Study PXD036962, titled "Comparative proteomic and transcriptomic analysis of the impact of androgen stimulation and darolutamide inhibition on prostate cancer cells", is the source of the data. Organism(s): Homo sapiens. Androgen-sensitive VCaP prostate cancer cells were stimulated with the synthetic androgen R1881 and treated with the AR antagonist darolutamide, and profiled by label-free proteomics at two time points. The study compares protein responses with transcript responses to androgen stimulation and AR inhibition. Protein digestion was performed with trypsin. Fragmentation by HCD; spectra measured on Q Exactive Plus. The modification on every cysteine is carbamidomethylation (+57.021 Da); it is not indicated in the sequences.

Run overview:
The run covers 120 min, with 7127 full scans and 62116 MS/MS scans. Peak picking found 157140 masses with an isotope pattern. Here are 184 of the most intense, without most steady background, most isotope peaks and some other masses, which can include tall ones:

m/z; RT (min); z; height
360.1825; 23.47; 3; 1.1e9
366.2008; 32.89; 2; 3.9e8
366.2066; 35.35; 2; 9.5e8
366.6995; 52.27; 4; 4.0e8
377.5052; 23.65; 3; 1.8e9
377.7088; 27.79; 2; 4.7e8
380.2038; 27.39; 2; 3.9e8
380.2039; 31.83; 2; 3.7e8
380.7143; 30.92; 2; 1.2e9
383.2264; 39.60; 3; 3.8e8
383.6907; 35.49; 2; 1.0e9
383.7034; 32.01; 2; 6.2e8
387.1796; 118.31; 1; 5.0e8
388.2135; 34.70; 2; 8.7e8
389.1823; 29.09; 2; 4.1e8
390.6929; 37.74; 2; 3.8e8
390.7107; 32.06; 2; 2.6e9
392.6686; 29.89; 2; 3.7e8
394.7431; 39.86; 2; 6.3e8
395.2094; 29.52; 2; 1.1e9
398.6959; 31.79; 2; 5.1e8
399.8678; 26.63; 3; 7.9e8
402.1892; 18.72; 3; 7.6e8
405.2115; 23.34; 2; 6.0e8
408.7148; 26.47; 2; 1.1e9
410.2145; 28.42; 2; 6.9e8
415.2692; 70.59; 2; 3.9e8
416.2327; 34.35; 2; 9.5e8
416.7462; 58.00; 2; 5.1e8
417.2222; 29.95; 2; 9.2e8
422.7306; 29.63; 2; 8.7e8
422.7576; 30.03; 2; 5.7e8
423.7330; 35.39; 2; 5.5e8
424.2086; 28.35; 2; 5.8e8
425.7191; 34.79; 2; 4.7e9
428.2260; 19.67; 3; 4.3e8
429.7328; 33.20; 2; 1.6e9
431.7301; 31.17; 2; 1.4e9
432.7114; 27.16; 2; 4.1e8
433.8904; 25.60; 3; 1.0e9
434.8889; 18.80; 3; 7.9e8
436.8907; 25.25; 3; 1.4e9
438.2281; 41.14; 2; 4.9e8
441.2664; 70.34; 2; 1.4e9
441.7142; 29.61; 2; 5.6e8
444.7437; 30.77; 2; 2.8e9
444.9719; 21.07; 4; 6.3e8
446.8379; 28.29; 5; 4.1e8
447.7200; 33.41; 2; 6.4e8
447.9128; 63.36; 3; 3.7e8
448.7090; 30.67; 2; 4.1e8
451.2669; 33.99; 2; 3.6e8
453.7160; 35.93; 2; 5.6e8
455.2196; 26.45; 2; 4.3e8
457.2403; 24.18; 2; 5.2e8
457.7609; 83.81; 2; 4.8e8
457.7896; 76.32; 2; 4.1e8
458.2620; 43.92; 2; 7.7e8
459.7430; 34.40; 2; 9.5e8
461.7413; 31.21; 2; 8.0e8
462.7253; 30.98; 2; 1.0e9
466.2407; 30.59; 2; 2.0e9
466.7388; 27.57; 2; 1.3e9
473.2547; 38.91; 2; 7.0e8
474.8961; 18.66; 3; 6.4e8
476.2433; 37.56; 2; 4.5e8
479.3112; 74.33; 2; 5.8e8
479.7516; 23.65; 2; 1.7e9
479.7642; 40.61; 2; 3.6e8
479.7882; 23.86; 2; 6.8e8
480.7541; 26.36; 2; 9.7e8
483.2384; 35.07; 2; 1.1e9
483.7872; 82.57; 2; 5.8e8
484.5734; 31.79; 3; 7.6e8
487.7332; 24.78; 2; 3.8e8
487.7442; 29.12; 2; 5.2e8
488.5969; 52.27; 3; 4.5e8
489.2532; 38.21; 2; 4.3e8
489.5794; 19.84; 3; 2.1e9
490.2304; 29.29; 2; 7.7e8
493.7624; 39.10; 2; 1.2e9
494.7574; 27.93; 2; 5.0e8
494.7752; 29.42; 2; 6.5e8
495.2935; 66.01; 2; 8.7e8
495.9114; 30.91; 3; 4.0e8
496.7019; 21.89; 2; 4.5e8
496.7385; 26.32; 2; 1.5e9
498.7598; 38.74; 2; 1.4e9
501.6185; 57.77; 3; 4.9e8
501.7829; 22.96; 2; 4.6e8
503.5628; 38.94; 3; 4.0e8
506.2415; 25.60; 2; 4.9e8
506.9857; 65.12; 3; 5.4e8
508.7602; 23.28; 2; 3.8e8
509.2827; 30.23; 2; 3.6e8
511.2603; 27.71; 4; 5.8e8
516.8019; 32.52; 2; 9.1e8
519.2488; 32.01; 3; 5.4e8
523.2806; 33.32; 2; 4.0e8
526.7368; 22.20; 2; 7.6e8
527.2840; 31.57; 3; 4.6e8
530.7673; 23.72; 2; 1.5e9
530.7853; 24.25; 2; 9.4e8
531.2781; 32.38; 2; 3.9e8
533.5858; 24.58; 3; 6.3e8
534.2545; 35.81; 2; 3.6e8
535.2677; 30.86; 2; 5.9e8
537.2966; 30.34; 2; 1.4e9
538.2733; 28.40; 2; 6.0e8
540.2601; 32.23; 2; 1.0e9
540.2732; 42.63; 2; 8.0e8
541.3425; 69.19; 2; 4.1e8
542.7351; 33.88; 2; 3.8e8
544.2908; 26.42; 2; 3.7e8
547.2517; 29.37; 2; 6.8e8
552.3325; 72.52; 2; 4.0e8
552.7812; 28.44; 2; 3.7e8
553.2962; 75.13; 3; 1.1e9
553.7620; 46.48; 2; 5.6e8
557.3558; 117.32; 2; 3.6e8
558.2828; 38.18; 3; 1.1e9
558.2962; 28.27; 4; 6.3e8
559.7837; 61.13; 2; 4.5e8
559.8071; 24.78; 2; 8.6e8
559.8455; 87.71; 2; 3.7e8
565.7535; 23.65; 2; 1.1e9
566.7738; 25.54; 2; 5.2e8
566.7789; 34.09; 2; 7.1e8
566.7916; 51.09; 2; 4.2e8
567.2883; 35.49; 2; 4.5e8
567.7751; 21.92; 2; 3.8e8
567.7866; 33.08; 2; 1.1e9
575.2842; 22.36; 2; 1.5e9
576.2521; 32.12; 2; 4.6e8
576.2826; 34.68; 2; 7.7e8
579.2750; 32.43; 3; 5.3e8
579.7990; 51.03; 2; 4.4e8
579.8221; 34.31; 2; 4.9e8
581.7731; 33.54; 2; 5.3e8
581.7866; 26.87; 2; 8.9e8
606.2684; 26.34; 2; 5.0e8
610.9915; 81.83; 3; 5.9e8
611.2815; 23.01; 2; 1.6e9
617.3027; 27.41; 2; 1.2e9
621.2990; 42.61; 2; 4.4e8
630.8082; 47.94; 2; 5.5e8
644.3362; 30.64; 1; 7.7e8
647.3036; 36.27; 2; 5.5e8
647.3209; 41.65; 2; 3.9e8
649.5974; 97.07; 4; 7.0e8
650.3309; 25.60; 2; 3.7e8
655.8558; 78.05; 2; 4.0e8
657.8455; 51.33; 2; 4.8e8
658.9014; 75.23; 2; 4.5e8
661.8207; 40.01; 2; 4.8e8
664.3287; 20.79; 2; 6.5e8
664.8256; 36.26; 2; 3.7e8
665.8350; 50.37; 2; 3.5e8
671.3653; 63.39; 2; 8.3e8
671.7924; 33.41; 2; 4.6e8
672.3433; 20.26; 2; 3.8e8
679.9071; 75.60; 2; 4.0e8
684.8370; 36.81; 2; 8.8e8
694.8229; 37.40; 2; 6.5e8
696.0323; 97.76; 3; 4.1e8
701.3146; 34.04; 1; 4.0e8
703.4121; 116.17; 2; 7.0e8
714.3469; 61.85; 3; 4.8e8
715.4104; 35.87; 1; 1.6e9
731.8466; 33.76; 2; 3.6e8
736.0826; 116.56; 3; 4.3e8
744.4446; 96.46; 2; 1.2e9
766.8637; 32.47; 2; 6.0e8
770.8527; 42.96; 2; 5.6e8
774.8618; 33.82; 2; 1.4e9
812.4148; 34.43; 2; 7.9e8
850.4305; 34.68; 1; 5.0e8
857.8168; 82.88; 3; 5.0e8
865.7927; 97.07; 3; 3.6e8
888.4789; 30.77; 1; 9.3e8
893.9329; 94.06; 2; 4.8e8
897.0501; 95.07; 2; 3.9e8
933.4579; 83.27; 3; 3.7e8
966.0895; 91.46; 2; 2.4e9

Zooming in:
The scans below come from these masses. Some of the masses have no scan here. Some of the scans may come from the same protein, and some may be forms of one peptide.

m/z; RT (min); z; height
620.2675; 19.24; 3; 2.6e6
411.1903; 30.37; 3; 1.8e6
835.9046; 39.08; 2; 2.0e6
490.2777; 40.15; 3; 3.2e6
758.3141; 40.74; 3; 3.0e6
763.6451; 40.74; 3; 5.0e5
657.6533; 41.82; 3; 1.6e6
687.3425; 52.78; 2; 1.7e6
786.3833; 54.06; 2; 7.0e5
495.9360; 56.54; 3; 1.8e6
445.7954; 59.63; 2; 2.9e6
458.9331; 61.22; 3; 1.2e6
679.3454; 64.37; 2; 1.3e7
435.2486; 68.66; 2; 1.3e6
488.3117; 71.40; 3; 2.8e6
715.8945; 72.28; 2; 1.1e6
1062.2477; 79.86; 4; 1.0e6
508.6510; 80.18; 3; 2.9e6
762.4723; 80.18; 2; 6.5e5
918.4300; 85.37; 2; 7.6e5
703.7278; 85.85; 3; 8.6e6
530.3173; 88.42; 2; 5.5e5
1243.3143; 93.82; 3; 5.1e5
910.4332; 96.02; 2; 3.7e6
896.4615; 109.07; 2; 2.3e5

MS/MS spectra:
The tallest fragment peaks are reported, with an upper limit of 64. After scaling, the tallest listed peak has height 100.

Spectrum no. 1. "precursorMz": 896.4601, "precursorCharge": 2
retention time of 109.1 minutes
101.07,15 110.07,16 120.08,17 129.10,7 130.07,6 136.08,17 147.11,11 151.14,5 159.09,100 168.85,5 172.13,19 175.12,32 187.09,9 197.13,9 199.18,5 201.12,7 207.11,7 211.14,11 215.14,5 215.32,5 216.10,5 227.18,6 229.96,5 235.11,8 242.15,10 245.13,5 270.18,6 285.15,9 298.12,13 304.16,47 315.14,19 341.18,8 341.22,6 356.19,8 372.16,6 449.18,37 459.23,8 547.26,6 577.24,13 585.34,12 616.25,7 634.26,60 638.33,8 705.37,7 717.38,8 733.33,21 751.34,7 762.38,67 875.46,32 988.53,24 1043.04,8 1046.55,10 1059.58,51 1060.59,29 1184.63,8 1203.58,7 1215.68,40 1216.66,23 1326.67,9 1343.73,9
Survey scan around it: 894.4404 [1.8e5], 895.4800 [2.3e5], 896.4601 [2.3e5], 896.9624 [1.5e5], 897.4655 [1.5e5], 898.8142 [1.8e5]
Top candidate: [Formyl]-YAWQGVALLPFVDER
Chance of being right: 0.85
Next best: something else (prob. 0.15)
Peak labels: 159.09 Imm-W | 762.38 y6 | 634.26 b5 | 1059.58 y9 | 304.16 y2 | 1215.68 y11 | 449.18 b3 | 875.46 y7 | 175.12 y1 | 988.53 y8 | 733.33 b6 | 315.14 internal WQ | 120.08 Imm-F | 136.08 Imm-Y | 101.07 Imm-Q | 577.24 b4 | 211.14 internal LP | 285.15 internal QGV | 1343.73 y12 | 356.19 internal QGVA | 459.23 internal PFVD | 235.11 a2 | 616.25 b5-H2O | 372.16 internal WQG | 341.22 internal GVAL | 227.18 internal LL | 245.13 internal PF | 199.18 internal LL-CO

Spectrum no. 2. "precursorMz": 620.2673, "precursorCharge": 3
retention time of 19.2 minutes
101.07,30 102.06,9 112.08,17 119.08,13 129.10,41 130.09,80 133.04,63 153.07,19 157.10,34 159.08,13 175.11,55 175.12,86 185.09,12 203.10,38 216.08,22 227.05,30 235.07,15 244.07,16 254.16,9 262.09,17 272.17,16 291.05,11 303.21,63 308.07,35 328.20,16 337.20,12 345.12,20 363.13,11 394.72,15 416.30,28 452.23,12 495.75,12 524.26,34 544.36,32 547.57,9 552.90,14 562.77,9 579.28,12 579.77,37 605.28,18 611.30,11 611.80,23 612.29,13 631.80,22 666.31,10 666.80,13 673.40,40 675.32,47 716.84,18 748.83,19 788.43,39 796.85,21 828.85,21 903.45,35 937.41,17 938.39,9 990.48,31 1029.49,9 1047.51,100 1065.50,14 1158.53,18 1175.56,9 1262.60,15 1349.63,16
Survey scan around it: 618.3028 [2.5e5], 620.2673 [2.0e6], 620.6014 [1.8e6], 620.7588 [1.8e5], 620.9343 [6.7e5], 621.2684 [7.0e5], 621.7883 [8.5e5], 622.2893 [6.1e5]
Top candidate: TTCM[Oxidation]SSQGSDDEQIKR
Chance of being right: 0.99
Peak labels: 1047.51 y9 | 175.12 y1 | 303.21 y2 | 133.04 Imm-C(cam) | 175.11 a2 | 675.32 y12++ | 673.40 y5 | 203.10 b2 | 579.77 y10-NH3++ | 308.07 internal CM[Oxidation] | 903.45 y7 | 524.26 y9++ | 544.36 y4 | 990.48 y8 | 101.07 Imm-Q | 416.30 y3 | 631.80 y11++ | 796.85 y14-CH4SO++ | 828.85 y14++ | 345.12 b3-H2O | 748.83 y13++ | 716.84 y13-CH4SO++ | 1158.53 y10-NH3 | 262.09 internal TC | 244.07 internal TC-H2O | 328.20 y5-H2O++ | 1349.63 y12 | 235.07 internal M[Oxidation]S | 394.72 y6++ | 1262.60 y11 | 552.90 y14+++ | 666.80 y12-NH3++ | 337.20 y5++ | 579.28 y10-H2O++ | 495.75 y8++ | 452.23 y7++ | 185.09 b2-H2O | 363.13 b3 | 666.31 y12-H2O++ | 102.06 Imm-E | 1175.56 y10 | 1029.49 y9-H2O

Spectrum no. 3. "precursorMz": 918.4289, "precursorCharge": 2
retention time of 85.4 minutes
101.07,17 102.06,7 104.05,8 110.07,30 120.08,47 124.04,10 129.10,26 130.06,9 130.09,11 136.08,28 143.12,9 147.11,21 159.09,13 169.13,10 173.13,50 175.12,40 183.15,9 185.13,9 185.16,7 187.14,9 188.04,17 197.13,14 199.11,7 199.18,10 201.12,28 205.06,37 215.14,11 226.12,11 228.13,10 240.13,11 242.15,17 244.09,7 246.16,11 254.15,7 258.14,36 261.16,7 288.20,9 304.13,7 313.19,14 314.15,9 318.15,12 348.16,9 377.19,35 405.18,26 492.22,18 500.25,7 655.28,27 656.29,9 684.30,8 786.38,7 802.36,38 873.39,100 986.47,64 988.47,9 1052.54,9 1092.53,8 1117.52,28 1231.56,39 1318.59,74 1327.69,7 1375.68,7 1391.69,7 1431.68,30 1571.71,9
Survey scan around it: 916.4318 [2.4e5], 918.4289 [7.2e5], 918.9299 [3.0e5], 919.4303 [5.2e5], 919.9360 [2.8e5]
Top candidate: TVGM[Oxidation]LSNMIAFYDMAR
Chance of being right: 0.99
Peak labels: 873.39 y7 | 1318.59 y11 | 986.47 y8 | 173.13 a2 | 120.08 Imm-F | 175.12 y1 | 1231.56 y10 | 802.36 y6 | 205.06 internal GM[Oxidation] | 258.14 b3 | 377.19 y3 | 1431.68 y12 | 136.08 Imm-Y | 201.12 b2 | 1117.52 y9 | 655.28 y5 | 405.18 b4 | 492.22 y4 | 318.15 internal GM[Oxidation]L | 240.13 b3-H2O | 246.16 y2 | 185.13 internal IA | 348.16 internal M[Oxidation]LS | 104.05 Imm-M | 304.13 internal VGM[Oxidation] | 786.38 b8-CH4SO | 500.25 b5-H2O

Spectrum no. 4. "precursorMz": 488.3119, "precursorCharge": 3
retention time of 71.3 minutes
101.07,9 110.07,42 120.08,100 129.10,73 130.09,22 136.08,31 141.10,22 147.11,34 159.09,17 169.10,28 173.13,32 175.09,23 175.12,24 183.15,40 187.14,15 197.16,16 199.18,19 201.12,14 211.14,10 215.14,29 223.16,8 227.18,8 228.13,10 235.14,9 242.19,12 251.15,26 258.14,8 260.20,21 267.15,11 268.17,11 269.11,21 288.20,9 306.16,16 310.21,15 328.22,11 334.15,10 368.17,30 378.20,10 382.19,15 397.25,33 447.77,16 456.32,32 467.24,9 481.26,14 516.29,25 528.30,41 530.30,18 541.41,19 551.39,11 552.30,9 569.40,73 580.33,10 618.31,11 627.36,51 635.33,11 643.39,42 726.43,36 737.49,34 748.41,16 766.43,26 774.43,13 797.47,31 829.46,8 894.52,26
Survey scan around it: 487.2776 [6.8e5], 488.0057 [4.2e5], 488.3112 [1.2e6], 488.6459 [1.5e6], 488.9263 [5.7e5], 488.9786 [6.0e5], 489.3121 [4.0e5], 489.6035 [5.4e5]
Top candidate: KLTLLPAVVMHLK
Chance of being right: 0.99
Peak labels: 569.40 b5 | 129.10 y1-H2O | 627.36 y5 | 110.07 Imm-H | 528.30 y4 | 726.43 y6 | 147.11 y1 | 737.49 b7 | 397.25 y3 | 456.32 b4 | 797.47 y7 | 368.17 internal VMH | 894.52 y8 | 130.09 y1-NH3 | 260.20 y2 | 541.41 a5 | 447.77 y8++ | 382.19 internal MHL | 310.21 internal LTL-H2O | 481.26 internal VMHL | 242.19 b2 | 268.17 internal PAV | 551.39 b5-H2O | 328.22 internal LTL | 635.33 internal PAVVMH | 467.24 internal VVMH

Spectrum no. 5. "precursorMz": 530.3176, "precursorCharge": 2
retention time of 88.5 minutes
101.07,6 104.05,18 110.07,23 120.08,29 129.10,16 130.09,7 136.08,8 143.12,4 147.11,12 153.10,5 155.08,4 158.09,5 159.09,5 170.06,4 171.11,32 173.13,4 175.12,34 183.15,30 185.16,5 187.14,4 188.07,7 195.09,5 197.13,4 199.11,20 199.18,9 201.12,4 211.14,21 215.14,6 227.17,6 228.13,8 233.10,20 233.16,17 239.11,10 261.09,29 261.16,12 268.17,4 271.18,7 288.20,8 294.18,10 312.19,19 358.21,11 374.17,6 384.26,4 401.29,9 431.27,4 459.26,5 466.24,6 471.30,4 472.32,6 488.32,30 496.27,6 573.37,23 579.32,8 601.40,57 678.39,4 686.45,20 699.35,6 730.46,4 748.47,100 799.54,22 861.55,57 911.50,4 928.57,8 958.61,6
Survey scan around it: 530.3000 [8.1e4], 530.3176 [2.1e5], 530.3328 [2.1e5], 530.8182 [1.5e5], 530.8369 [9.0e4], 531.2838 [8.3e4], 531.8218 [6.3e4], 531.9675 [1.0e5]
Top candidate: MELLTALLR
Chance of being right: 0.99
Peak labels: 175.12 y1 | 261.09 b2 | 573.37 y5 | 799.54 y7 | 686.45 y6 | 233.10 a2 | 104.05 Imm-M | 401.29 y3 | 928.57 y8 | 288.20 y2 | 271.18 y2-NH3 | 472.32 y4 | 374.17 b3 | 158.09 y1-NH3 | 384.26 y3-NH3
Probable co-eluting peptide: TPLFISLLR, charge 2, m/z 530.33; its peaks: 199.11 b2 | 312.19 b3 | 459.26 b4 | 488.32 y4 | 601.40 y5 | 748.47 y6 | 861.55 y7 | 958.61 y8

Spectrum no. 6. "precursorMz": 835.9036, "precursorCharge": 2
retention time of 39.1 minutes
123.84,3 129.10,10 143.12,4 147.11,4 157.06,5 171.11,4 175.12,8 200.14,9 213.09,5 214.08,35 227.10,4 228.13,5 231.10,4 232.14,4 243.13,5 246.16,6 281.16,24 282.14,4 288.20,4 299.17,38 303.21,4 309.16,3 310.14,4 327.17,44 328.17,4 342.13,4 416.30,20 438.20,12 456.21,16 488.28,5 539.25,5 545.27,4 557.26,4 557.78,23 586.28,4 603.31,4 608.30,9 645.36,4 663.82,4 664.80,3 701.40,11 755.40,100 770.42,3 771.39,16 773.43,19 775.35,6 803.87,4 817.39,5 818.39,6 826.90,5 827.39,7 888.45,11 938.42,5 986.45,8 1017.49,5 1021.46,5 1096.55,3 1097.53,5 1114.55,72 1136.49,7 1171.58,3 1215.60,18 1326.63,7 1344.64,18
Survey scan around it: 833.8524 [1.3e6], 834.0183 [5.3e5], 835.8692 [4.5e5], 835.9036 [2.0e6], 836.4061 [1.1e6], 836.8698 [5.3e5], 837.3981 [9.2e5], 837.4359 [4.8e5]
Top candidate: [Formyl]-QGIETPEDQNDLRK
Chance of being right: 0.90
Peak labels: 1114.55 y9 | 327.17 b3 | 299.17 a3 | 214.08 b2 | 557.78 y9++ | 416.30 y3 | 773.43 y6 | 1215.60 y10 | 1344.64 y11 | 456.21 b4 | 438.20 b4-H2O | 888.45 y7 | 129.10 y1-H2O | 608.30 y10++ | 1326.63 y11-H2O | 827.39 parent-NH3++ | 1097.53 y9-NH3 | 1017.49 y8 | 539.25 b5-H2O | 213.09 internal ET-H2O | 157.06 b1 | 243.13 internal IE | 826.90 parent-H2O++ | 143.12 internal GI-CO | 310.14 b3-NH3 | 227.10 internal PE | 147.11 y1 | 663.82 y11-H2O++ | 231.10 internal ET | 557.26 b5 | 303.21 y2 | 645.36 y5 | 171.11 internal GI | 342.13 internal PED | 309.16 b3-H2O

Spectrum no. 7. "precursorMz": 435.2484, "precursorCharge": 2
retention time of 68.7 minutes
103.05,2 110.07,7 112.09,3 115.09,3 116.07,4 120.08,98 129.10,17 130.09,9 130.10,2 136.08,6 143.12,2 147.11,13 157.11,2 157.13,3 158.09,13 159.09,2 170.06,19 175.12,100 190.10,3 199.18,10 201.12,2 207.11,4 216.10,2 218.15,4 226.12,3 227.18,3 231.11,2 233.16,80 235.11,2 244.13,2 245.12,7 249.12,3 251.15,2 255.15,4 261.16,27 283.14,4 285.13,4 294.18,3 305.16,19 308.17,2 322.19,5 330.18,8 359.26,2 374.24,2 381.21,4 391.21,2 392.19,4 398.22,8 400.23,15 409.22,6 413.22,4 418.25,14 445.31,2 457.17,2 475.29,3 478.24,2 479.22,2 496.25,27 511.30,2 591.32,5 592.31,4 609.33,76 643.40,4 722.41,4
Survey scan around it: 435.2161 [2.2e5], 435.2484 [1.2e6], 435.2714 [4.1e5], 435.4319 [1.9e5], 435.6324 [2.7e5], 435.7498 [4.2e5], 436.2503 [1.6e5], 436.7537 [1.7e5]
Top candidate: FIISFSR
Chance of being right: 0.98
Peak labels: 175.12 y1 | 120.08 Imm-F | 233.16 a2 | 609.33 y5 | 496.25 y4 | 261.16 b2 | 158.09 y1-NH3 | 199.18 internal II-CO | 245.12 y2-NH3 | 409.22 y3 | 591.32 y5-H2O | 722.41 y6 | 392.19 y3-NH3 | 592.31 y5-NH3 | 207.11 internal SF-CO | 112.09 Imm-R-NH3 | 227.18 internal II | 201.12 internal IS | 479.22 y4-NH3 | 235.11 internal SF | 391.21 y3-H2O | 478.24 y4-H2O | 157.11 y1-H2O | 374.24 b3

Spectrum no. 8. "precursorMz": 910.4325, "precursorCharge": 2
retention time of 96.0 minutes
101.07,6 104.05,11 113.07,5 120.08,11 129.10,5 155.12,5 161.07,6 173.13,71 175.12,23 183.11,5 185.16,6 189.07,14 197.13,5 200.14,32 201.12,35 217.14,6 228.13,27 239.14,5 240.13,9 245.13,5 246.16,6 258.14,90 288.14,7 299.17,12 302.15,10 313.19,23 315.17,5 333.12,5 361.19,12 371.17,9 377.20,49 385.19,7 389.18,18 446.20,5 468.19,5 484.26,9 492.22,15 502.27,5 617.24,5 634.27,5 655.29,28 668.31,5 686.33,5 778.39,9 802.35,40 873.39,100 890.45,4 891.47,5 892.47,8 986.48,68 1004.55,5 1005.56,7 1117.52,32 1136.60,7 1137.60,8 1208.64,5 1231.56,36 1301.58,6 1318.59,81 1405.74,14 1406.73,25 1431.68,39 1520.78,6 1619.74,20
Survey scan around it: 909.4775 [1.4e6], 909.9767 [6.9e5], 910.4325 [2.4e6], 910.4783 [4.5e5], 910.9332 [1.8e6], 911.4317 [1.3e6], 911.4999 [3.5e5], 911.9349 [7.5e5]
Compared with scan 3, the neutral mass is about 15.99 Da lighter. Recurring here: scan 3's y5, y6, y7, y8, y9, y10, y11 and y12. Moved by the same mass: scan 3's b4 to 389.18.
Top candidate: TVGMLSNMIAFYDMAR
Chance of being right: 0.99
Peak labels: 873.39 y7 | 258.14 b3 | 1318.59 y11 | 173.13 a2 | 986.48 y8 | 377.20 y3 | 802.35 y6 | 1431.68 y12 | 1231.56 y10 | 201.12 b2 | 1117.52 y9 | 655.29 y5 | 175.12 y1 | 1619.74 y14 | 389.18 b4 | 492.22 y4 | 189.07 internal GM | 361.19 a4 | 120.08 Imm-F | 104.05 Imm-M | 302.15 internal GML | 484.26 b5-H2O | 240.13 b3-H2O | 371.17 b4-H2O | 288.14 internal VGM | 161.07 internal GM-CO | 246.16 y2 | 217.14 internal ML-CO | 183.11 b2-H2O | 333.12 internal SNM | 315.17 internal LSN | 446.20 internal MLSN | 245.13 internal ML | 502.27 b5

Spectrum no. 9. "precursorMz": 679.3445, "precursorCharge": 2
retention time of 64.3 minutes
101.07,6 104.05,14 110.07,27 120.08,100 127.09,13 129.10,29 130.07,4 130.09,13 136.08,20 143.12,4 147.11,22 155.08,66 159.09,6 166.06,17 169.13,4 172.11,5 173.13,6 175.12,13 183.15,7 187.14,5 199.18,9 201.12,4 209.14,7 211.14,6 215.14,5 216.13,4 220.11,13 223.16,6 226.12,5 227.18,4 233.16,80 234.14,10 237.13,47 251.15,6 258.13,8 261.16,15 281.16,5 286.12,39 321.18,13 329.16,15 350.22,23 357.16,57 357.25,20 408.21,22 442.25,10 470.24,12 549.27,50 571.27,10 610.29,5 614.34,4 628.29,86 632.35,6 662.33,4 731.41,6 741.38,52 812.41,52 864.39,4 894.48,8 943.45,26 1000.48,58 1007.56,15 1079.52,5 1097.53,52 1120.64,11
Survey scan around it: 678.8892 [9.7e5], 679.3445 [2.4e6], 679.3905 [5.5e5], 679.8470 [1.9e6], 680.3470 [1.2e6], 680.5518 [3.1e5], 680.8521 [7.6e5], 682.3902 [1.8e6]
Top candidate: FLPGMAIGYSSSK
Chance of being right: 0.99
Peak labels: 120.08 Imm-F | 628.29 y6 | 233.16 a2 | 155.08 internal PG | 1000.48 y10 | 357.16 internal PGMA | 812.41 y8 | 741.38 y7 | 1097.53 y11 | 549.27 y11++ | 286.12 internal PGM | 129.10 y1-H2O | 943.45 y9 | 147.11 y1 | 408.21 y4 | 136.08 Imm-Y | 261.16 b2 | 104.05 Imm-M | 321.18 y3 | 130.09 y1-NH3 | 127.09 internal PG-CO | 470.24 internal PGMAI | 234.14 y2 | 571.27 y5 | 183.15 internal LP-CO | 211.14 internal LP | 1079.52 y11-H2O | 610.29 y6-H2O | 216.13 y2-H2O
Probable co-eluting peptide: VHILYVGSMPLK, charge 2, m/z 678.89; its peaks: 237.13 b2 | 350.22 b3 | 357.25 y3 | 632.35 y6 | 731.41 y7 | 894.48 y8 | 1007.56 y9 | 1120.64 y10

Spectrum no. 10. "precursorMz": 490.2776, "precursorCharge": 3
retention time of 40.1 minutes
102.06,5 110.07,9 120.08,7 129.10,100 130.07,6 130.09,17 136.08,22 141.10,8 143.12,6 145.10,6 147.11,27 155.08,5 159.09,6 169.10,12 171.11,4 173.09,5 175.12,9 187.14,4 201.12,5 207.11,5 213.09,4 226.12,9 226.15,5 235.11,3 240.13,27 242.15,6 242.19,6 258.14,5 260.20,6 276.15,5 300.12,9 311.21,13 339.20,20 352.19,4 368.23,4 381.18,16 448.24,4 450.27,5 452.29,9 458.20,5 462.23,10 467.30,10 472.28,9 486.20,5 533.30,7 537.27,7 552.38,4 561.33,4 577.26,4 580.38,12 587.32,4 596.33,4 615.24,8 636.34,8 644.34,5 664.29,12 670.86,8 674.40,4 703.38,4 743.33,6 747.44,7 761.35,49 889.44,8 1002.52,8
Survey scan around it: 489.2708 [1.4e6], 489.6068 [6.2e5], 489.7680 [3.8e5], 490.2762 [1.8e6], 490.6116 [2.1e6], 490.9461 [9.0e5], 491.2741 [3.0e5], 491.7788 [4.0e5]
Top candidate: KPAAVLKPSDWEK
Chance of being right: 0.99
Peak labels: 129.10 y1-H2O | 761.35 y6 | 240.13 internal PAA | 147.11 y1 | 339.20 internal PAAV | 130.09 y1-NH3 | 381.18 y6++ | 580.38 b6 | 664.29 y5 | 467.30 b5 | 300.12 internal PSD | 452.29 internal PAAVL | 889.44 y7 | 670.86 y12++ | 615.24 internal PSDWE | 1002.52 y8 | 159.09 Imm-W | 242.15 internal AAV | 743.33 y6-H2O | 276.15 y2 | 258.14 y2-H2O | 486.20 internal PSDW | 226.15 b2 | 102.06 Imm-E | 450.27 b5-NH3 | 552.38 a6 | 368.23 b4 | 577.26 y4

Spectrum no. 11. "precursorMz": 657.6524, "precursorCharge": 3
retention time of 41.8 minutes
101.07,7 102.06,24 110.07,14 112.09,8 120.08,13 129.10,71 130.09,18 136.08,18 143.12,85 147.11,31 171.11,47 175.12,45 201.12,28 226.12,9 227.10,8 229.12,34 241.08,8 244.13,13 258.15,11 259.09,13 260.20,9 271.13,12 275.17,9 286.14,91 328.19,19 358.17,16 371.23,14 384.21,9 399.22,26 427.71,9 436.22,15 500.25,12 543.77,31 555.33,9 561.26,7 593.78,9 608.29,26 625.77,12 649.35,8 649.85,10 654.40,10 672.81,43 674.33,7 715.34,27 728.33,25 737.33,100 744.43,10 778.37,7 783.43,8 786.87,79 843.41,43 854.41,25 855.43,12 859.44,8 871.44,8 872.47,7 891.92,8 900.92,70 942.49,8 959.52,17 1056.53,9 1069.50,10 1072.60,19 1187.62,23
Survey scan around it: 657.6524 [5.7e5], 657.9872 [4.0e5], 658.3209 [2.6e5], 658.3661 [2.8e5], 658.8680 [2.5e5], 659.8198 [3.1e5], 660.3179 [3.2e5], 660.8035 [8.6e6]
Top candidate: AVDLVEEESGAPGEEQRR
Chance of being right: 0.99
Peak labels: 737.33 y13++ | 286.14 b3 | 143.12 a2 | 786.87 y14++ | 900.92 y16++ | 171.11 b2 | 175.12 y1 | 672.81 y12++ | 843.41 y15++ | 229.12 internal DL | 543.77 y10++ | 201.12 internal DL-CO | 608.29 y11++ | 399.22 b4 | 728.33 y13-H2O++ | 854.41 y7-NH3 | 102.06 Imm-E | 328.19 internal VDL | 436.22 y7++ | 371.23 a4 | 259.09 internal EE | 500.25 y9++ | 258.15 a3 | 1069.50 y10-NH3 | 226.12 internal GAP | 427.71 y7-NH3++ | 112.09 Imm-R-NH3 | 891.92 y16-H2O++ | 241.08 internal EE-H2O | 871.44 y7 | 101.07 Imm-Q

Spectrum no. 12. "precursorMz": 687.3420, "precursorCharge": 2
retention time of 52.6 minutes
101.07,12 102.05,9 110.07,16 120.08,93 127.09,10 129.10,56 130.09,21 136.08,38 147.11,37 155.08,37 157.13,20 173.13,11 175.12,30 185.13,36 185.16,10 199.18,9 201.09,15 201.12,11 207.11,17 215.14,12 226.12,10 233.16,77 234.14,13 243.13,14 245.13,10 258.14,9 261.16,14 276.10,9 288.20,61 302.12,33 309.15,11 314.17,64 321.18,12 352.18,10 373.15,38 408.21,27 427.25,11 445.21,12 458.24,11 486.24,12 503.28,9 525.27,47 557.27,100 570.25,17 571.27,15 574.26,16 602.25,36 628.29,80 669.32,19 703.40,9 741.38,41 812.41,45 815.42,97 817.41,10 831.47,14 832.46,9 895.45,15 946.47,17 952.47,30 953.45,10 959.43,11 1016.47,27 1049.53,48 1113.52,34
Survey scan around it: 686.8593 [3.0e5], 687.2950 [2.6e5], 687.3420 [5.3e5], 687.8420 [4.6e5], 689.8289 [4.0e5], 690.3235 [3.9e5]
Against scan 9, the neutral mass is about 15.99 Da heavier. Shared peaks include that scan's y1, y2, y3, y4, y5, y6, y7 and y8. Moved by the same mass, divided by the ion's charge: scan 9's y10 to 1016.47, y11 to 1113.52, y11++ to 557.27.
Top candidate: FLPGM[Oxidation]AIGYSSSK
Chance of being right: 0.99
Peak labels: 557.27 y11++ | 120.08 Imm-F | 628.29 y6 | 233.16 a2 | 129.10 y1-H2O | 1049.53 y11-CH4SO | 525.27 y11-CH4SO++ | 812.41 y8 | 741.38 y7 | 136.08 Imm-Y | 373.15 internal PGM[Oxidation]A | 147.11 y1 | 1113.52 y11 | 302.12 internal PGM[Oxidation] | 952.47 y10-CH4SO | 408.21 y4 | 1016.47 y10 | 130.09 y1-NH3 | 571.27 y5 | 895.45 y9-CH4SO | 261.16 b2 | 234.14 y2 | 321.18 y3 | 486.24 internal PGM[Oxidation]AI | 276.10 internal GM[Oxidation]A

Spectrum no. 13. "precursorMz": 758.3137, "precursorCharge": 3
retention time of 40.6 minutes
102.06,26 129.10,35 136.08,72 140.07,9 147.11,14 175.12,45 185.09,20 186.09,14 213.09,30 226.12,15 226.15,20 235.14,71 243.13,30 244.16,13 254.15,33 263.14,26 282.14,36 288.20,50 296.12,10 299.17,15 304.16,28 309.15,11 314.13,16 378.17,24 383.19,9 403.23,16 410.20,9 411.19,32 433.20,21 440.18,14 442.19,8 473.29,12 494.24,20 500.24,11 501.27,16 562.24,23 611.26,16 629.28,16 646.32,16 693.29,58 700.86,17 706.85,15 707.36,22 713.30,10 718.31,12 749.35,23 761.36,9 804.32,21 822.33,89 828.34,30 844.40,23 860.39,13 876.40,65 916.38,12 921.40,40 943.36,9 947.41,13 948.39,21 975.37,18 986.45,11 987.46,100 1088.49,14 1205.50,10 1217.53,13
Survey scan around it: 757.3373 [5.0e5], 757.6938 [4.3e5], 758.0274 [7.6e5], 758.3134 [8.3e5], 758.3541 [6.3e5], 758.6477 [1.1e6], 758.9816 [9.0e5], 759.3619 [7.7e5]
Top candidate: VYDPKNEEDDM[Oxidation]VEMEEER
Chance of being right: 0.99
Peak labels: 822.33 y6 | 136.08 Imm-Y | 235.14 a2 | 693.29 y5 | 175.12 y1 | 921.40 y7 | 304.16 y2 | 263.14 b2 | 102.06 Imm-E | 378.17 b3 | 562.24 y4 | 804.32 y6-H2O | 948.39 y15++ | 433.20 y3 | 916.38 y15-CH4SO++ | 1205.50 b10 | 713.30 internal PKNEED

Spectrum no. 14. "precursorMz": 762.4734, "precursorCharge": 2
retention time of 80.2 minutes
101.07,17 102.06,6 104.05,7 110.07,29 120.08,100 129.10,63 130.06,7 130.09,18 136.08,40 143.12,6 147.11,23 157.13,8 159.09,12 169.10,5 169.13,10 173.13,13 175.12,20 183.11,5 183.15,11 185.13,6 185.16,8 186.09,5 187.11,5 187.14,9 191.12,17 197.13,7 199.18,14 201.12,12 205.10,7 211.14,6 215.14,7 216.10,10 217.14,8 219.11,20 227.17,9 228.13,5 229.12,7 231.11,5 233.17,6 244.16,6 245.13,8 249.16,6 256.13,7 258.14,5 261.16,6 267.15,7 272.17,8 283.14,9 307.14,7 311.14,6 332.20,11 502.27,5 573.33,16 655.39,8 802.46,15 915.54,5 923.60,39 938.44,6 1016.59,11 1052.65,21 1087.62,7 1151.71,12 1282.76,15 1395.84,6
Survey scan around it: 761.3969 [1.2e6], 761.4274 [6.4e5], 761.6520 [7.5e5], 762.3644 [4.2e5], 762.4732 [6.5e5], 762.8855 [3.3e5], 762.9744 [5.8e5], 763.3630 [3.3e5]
Top candidate: KLMVEPLQAILIR
Chance of being right: 0.90
Peak labels: 923.60 y8 | 1052.65 y9 | 175.12 y1 | 101.07 Imm-Q | 1282.76 y11 | 1151.71 y10 | 104.05 Imm-M | 102.06 Imm-E | 1395.84 y12

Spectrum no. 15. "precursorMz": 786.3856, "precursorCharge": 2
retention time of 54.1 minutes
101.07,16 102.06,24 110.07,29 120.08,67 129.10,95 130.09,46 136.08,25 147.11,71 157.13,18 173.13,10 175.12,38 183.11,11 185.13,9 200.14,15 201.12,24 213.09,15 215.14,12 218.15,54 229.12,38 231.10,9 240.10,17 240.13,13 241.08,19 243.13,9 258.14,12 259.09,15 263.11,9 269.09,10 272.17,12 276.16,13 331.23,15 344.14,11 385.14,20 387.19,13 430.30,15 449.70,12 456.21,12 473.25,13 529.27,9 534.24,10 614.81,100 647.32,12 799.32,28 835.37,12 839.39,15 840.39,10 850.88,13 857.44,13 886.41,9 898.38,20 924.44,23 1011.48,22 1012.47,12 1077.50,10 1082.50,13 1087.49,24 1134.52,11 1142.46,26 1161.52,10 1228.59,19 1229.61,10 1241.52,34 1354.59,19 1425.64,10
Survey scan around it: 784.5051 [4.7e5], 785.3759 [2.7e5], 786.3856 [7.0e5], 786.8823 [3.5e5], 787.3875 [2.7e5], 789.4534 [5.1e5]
Top candidate: [Formyl]-SLDPADERDDVLAK
Chance of being right: 0.80
Next best: S[Formyl]LDPADERDDVLAK (prob. 0.05); something else (prob. 0.15)
The fragments leave the site open.
Peak labels under the best match: 614.81 y11++ | 129.10 y1-H2O | 147.11 y1 | 218.15 y2 | 130.09 y1-NH3 | 229.12 b2 | 1241.52 b11 | 1142.46 b10 | 201.12 a2 | 102.06 Imm-E | 1354.59 b12 | 430.30 y4 | 331.23 y3 | 200.14 y2-H2O | 473.25 y8++ | 344.14 b3 | 1425.64 b13

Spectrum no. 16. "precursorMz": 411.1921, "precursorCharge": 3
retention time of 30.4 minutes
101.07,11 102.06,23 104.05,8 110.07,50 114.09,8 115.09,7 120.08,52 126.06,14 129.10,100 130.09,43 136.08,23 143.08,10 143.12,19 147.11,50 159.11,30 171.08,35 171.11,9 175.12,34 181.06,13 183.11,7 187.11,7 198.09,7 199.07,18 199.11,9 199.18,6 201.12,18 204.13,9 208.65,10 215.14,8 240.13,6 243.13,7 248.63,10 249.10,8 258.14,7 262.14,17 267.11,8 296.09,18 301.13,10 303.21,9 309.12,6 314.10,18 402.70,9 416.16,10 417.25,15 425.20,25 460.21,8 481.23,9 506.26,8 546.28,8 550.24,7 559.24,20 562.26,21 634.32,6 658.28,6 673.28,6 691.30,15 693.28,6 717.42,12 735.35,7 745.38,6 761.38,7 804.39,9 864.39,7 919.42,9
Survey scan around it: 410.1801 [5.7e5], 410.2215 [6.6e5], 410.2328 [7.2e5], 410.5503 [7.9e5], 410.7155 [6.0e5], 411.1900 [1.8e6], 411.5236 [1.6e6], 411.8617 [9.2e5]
Top candidate: AATS[Dehydrated]DLEHYDK
Chance of being right: 0.45
Next best: AAT[Dehydrated]SDLEHYDK (prob. 0.40); something else (prob. 0.15)
The fragments leave the site open.
Peak labels under the best match: 129.10 y1-H2O | 147.11 y1 | 110.07 Imm-H | 130.09 y1-NH3 | 425.20 y3 | 102.06 Imm-E | 136.08 Imm-Y | 562.26 y4 | 262.14 y2 | 691.30 y5 | 143.08 b2 | 416.16 internal HYD | 919.42 y7 | 804.39 y6 | 402.70 y6++ | 115.09 a2

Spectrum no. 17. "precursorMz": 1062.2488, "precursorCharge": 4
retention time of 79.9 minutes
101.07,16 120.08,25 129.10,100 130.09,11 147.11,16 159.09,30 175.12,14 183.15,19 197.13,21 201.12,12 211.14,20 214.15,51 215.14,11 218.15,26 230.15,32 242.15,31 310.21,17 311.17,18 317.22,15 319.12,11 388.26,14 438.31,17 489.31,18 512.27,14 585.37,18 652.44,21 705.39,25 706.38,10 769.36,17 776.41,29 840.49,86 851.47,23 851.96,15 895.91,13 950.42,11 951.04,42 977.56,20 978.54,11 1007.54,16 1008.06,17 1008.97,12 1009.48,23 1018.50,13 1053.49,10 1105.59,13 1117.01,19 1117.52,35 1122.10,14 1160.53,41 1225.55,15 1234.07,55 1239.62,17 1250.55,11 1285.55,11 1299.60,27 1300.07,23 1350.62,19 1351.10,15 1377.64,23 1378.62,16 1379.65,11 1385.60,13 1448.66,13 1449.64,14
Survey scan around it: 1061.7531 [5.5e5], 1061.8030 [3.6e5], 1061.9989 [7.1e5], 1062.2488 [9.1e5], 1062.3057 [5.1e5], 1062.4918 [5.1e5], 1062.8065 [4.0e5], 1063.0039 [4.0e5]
Top candidate: TKPIVCWCIGTCATMFSSEVQFGHAGACANQASETAVAK
Chance of being right: 0.90
Peak labels: 129.10 y1-H2O | 1234.07 y24++ | 1160.53 y23++ | 230.15 b2 | 242.15 internal AVA | 159.09 Imm-W | 776.41 y8 | 1299.60 y25++ | 218.15 y2 | 705.39 y7 | 120.08 Imm-F | 1009.48 y20++ isotope | 1377.64 y14 | 1117.01 y22++ | 489.31 y5 | 310.21 internal PIV | 438.31 internal KPIV | 101.07 Imm-Q | 147.11 y1 | 317.22 y3 | 1225.55 y24-NH3++ | 388.26 y4 | 1448.66 y15 | 1018.50 y10 | 1008.97 y20++ | 201.12 y2-NH3 | 130.09 y1-NH3 | 950.42 y19-H2O++

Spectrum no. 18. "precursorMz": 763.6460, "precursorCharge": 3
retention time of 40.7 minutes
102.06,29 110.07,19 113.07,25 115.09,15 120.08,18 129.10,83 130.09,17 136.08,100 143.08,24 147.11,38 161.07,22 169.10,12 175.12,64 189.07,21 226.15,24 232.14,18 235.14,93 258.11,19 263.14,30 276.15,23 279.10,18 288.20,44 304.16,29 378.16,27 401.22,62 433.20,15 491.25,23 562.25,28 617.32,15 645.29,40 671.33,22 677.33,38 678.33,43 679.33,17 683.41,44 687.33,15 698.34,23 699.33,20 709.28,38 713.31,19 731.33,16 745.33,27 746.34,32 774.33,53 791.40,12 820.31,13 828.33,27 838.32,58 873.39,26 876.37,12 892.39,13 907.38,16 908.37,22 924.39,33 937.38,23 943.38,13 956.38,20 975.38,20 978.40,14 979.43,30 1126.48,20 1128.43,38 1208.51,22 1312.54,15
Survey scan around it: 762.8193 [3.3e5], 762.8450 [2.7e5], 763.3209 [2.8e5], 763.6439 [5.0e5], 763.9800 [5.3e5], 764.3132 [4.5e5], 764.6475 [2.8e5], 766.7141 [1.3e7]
Compared with scan 13, this peptide measures about 16.00 Da heavier. Recurring here: that scan's b2, b3, y1, y2, y3 and y4. Moved by the same mass, divided by the ion's charge: scan 13's y5 to 709.28, y6 to 838.32, y7 to 937.38, y15++ to 956.38.
Top candidate: VYDPKNEEDDM[Oxidation]VEM[Oxidation]EEER
Chance of being right: 0.99
Peak labels: 136.08 Imm-Y | 235.14 a2 | 175.12 y1 | 838.32 y6 | 774.33 y6-CH4SO | 645.29 y5-CH4SO | 709.28 y5 | 924.39 y15-CH4SO++ | 263.14 b2 | 304.16 y2 | 102.06 Imm-E | 562.25 y4 | 378.16 b3 | 873.39 y7-CH4SO | 937.38 y7 | 699.33 b6-H2O | 956.38 y15++ | 713.31 internal PKNEED | 433.20 y3 | 820.31 y6-H2O

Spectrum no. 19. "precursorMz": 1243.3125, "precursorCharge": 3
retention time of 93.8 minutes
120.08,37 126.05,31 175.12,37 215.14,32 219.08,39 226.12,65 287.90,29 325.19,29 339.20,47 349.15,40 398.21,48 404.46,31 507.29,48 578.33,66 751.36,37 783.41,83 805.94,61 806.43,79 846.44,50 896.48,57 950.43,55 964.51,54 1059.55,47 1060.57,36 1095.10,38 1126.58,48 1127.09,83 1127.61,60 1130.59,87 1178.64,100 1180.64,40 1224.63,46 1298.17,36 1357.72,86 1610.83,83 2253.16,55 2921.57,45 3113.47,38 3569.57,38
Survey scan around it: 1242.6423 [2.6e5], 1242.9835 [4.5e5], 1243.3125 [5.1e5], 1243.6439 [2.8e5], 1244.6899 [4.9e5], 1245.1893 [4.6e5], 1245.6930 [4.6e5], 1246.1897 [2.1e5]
Top candidate: SMLSNFAQAPQLSVPGGLLGM[Oxidation]PGVNIAYLNTGIGGHK isolated at M+2
Chance of being right: 0.85
Next best: something else (prob. 0.15)
Peak labels: 1130.59 y11 | 1357.72 y13 | 1127.09 y23++ isotope | 783.41 y8 | 805.94 y16++ | 896.48 y9 | 950.43 b9 | 964.51 y19++ | 1126.58 y23++ | 398.21 y4 | 1059.55 y10 | 339.20 internal PQL | 349.15 internal SNF | 219.08 b2 | 120.08 Imm-F

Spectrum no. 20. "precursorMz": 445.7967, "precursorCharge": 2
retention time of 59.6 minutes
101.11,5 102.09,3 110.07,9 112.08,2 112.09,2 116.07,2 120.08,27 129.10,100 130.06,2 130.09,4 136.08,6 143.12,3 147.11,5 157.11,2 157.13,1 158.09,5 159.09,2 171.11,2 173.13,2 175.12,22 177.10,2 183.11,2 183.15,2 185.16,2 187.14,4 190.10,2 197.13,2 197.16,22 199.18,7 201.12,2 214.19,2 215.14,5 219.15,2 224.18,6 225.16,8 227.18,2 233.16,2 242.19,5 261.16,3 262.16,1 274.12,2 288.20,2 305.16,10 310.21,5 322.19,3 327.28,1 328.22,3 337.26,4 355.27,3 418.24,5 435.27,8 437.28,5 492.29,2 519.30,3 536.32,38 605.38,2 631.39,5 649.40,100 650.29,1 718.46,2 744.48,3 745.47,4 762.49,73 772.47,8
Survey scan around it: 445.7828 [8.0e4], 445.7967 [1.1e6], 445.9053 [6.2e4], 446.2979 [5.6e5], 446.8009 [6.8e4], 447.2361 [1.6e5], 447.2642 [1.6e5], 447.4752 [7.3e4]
Top candidate: KLLTLFR
Chance of being right: 0.99
Peak labels: 649.40 y5 | 762.49 y6 | 536.32 y4 | 120.08 Imm-F | 175.12 y1 | 305.16 y2-NH3 | 225.16 b2-NH3 | 435.27 y3 | 199.18 internal LL-CO | 224.18 b2-H2O | 418.24 y3-NH3 | 310.21 internal LLT-H2O | 101.11 a1 | 242.19 b2 | 437.28 parent-NH3++ | 631.39 y5-H2O | 158.09 y1-NH3 | 215.14 internal LT | 337.26 b3-H2O | 187.14 internal LT-CO | 328.22 internal LLT | 322.19 y2 | 744.48 y6-H2O | 261.16 internal LF | 355.27 b3 | 519.30 y4-NH3 | 214.19 a2 | 227.18 internal LL | 112.09 Imm-R-NH3 | 233.16 internal LF-CO | 197.13 internal LT-H2O | 157.11 y1-H2O | 327.28 a3

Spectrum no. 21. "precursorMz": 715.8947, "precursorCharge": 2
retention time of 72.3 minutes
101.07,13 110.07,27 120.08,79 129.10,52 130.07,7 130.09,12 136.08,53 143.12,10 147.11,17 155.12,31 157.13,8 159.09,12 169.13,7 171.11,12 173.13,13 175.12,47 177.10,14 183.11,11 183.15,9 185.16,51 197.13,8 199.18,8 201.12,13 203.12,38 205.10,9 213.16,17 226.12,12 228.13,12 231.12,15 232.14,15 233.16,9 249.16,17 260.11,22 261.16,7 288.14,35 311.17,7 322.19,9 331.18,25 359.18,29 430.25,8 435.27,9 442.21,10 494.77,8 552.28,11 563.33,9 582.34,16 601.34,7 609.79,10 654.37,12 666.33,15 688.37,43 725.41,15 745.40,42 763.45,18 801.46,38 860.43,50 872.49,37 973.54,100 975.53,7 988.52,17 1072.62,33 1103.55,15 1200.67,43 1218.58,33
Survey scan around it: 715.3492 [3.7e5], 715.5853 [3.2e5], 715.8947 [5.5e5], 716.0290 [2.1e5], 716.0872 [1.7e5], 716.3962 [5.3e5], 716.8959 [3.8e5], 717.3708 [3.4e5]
Top candidate: VMGAVTALSQALNR
Chance of being right: 0.99
Peak labels: 973.54 y9 | 175.12 y1 | 688.37 y6 | 1200.67 y12 | 801.46 y7 | 203.12 a2 | 872.49 y8 | 288.14 b3 | 1072.62 y10 | 359.18 b4 | 331.18 a4 | 260.11 internal MGA | 231.12 b2 | 101.07 Imm-Q | 228.13 internal GAV | 601.34 y5

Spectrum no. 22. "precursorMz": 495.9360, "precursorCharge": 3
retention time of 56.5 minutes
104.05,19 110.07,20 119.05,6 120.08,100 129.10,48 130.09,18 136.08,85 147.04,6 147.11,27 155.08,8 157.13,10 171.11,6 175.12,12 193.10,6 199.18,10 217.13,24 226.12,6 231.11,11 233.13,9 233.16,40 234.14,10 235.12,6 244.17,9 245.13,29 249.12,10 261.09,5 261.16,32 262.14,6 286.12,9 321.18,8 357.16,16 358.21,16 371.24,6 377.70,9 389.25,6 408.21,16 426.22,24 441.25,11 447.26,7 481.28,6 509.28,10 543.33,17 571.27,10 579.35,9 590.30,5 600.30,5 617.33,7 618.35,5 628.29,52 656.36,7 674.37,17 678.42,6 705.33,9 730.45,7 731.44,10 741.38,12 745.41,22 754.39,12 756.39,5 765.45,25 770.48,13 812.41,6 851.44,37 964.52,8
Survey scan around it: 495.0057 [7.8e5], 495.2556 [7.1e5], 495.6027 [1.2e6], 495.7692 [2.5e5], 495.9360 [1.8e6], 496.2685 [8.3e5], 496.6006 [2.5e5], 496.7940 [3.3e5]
Compared with scan 9, the neutral mass is about 128.11 Da heavier. Recurring here: scan 9's y1, y2, y3, y4, y5, y6, y7 and y8.
Top candidate: KFLPGMAIGYSSSK
Chance of being right: 0.90
Peak labels: 120.08 Imm-F | 136.08 Imm-Y | 628.29 y6 | 129.10 y1-H2O | 233.16 internal FL-CO | 261.16 internal FL | 147.11 y1 | 745.41 b7 | 104.05 Imm-M | 130.09 y1-NH3 | 543.33 b5 | 674.37 b6 | 358.21 internal FLP | 357.16 internal PGMA | 408.21 y4 | 741.38 y7 | 234.14 y2 | 571.27 y5 | 286.12 internal PGM | 155.08 internal PG | 321.18 y3 | 656.36 b6-H2O | 389.25 b3 | 171.11 internal IG | 812.41 y8 | 371.24 b3-H2O

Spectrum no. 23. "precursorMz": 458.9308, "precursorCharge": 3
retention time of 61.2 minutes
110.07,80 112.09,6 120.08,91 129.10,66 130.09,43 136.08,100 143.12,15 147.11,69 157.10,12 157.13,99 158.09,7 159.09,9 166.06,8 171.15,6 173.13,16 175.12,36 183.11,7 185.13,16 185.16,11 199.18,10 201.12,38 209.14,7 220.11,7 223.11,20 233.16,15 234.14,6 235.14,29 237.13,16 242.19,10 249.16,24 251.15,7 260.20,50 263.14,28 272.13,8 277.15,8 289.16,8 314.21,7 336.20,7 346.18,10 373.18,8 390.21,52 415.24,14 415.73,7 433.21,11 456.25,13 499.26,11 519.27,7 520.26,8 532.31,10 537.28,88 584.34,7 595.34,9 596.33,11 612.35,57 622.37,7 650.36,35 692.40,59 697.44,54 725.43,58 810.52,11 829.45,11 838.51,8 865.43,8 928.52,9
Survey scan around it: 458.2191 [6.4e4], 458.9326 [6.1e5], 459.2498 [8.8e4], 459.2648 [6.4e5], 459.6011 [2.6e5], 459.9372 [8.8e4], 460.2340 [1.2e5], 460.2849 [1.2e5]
Top candidate: ALYVVHPTSFIK
Chance of being right: 0.98
Peak labels: 136.08 Imm-Y | 157.13 a2 | 120.08 Imm-F | 110.07 Imm-H | 147.11 y1 | 129.10 y1-H2O | 692.40 y6 | 260.20 y2 | 130.09 y1-NH3 | 235.14 internal YV-CO | 263.14 internal YV | 249.16 internal LY-CO | 237.13 internal VH | 185.13 b2 | 415.24 y7++ | 456.25 y8-NH3++ | 433.21 internal PTSF | 499.26 internal YVVH | 829.45 y7 | 242.19 y2-H2O | 595.34 y5 | 928.52 y8 | 277.15 internal LY | 209.14 internal VH-CO | 336.20 internal VVH
Probable co-eluting peptide: LRGEVGLLFTNR, charge 3, m/z 458.93; its peaks: 175.12 y1 | 289.16 y2 | 390.21 y3 | 537.28 y4 | 612.35 b6 | 650.36 y5 | 725.43 b7 | 838.51 b8

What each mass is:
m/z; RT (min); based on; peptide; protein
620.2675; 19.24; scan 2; TTCM[Oxidation]SSQGSDDEQIKR; SEPTIN10
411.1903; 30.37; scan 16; AATS[Dehydrated]DLEHYDK (site uncertain); NUCB2
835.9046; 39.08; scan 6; [Formyl]-QGIETPEDQNDLRK; SF1
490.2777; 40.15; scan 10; KPAAVLKPSDWEK; XRN2
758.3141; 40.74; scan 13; VYDPKNEEDDM[Oxidation]VEMEEER; NUCB2
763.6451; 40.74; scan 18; VYDPKNEEDDM[Oxidation]VEM[Oxidation]EEER; NUCB2
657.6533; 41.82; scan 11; AVDLVEEESGAPGEEQRR; DHX16
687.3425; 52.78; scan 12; FLPGM[Oxidation]AIGYSSSK; SRM
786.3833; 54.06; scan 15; [Formyl]-SLDPADERDDVLAK (site uncertain); GATAD2B
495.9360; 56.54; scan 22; KFLPGMAIGYSSSK; SRM
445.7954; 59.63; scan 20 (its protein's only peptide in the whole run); KLLTLFR; CYBC1 (rests on one peptide)
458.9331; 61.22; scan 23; ALYVVHPTSFIK; ARHGAP8
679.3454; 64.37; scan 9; FLPGMAIGYSSSK; SRM
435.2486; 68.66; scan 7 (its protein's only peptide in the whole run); FIISFSR; SLC37A1 (rests on one peptide)
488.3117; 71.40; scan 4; KLTLLPAVVMHLK; IWS1
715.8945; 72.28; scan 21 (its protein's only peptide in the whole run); VMGAVTALSQALNR; NFKBIL1 (rests on one peptide)
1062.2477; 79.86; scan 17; TKPIVCWCIGTCATMFSSEVQFGHAGACANQASETAVAK; ACLY
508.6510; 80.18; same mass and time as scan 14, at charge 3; KLMVEPLQAILIR; CUL2
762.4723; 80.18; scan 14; KLMVEPLQAILIR; CUL2
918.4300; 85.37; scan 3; TVGM[Oxidation]LSNMIAFYDMAR; ATP6V1A
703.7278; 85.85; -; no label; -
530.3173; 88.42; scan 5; MELLTALLR; AP4B1
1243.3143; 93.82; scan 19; SMLSNFAQAPQLSVPGGLLGM[Oxidation]PGVNIAYLNTGIGGHK isolated at M+2; GATAD2B
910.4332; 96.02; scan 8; TVGMLSNMIAFYDMAR; ATP6V1A
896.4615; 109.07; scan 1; [Formyl]-YAWQGVALLPFVDER; XRN2

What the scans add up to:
- Scans 1 and 10: 2 peptides of 5'-3' exoribonuclease 2 (XRN2, Q9H0D6). These scans cover residues 642-656 and 776-788 of its 950 residues.
- Scans 9, 12 and 22: 2 peptides of Spermidine synthase (SRM, P19623). These scans cover residues 135-148 of its 302 residues.
- Scans 13, 16 and 18: 2 peptides of Nucleobindin-2 (NUCB2, P80303). These scans cover residues 161-171 and 277-294 of its 420 residues.
- Scans 15 and 19: 2 peptides of Transcriptional repressor p66-beta (GATAD2B, Q8WXI9). These scans cover residues 17-30 and 528-564 of its 593 residues.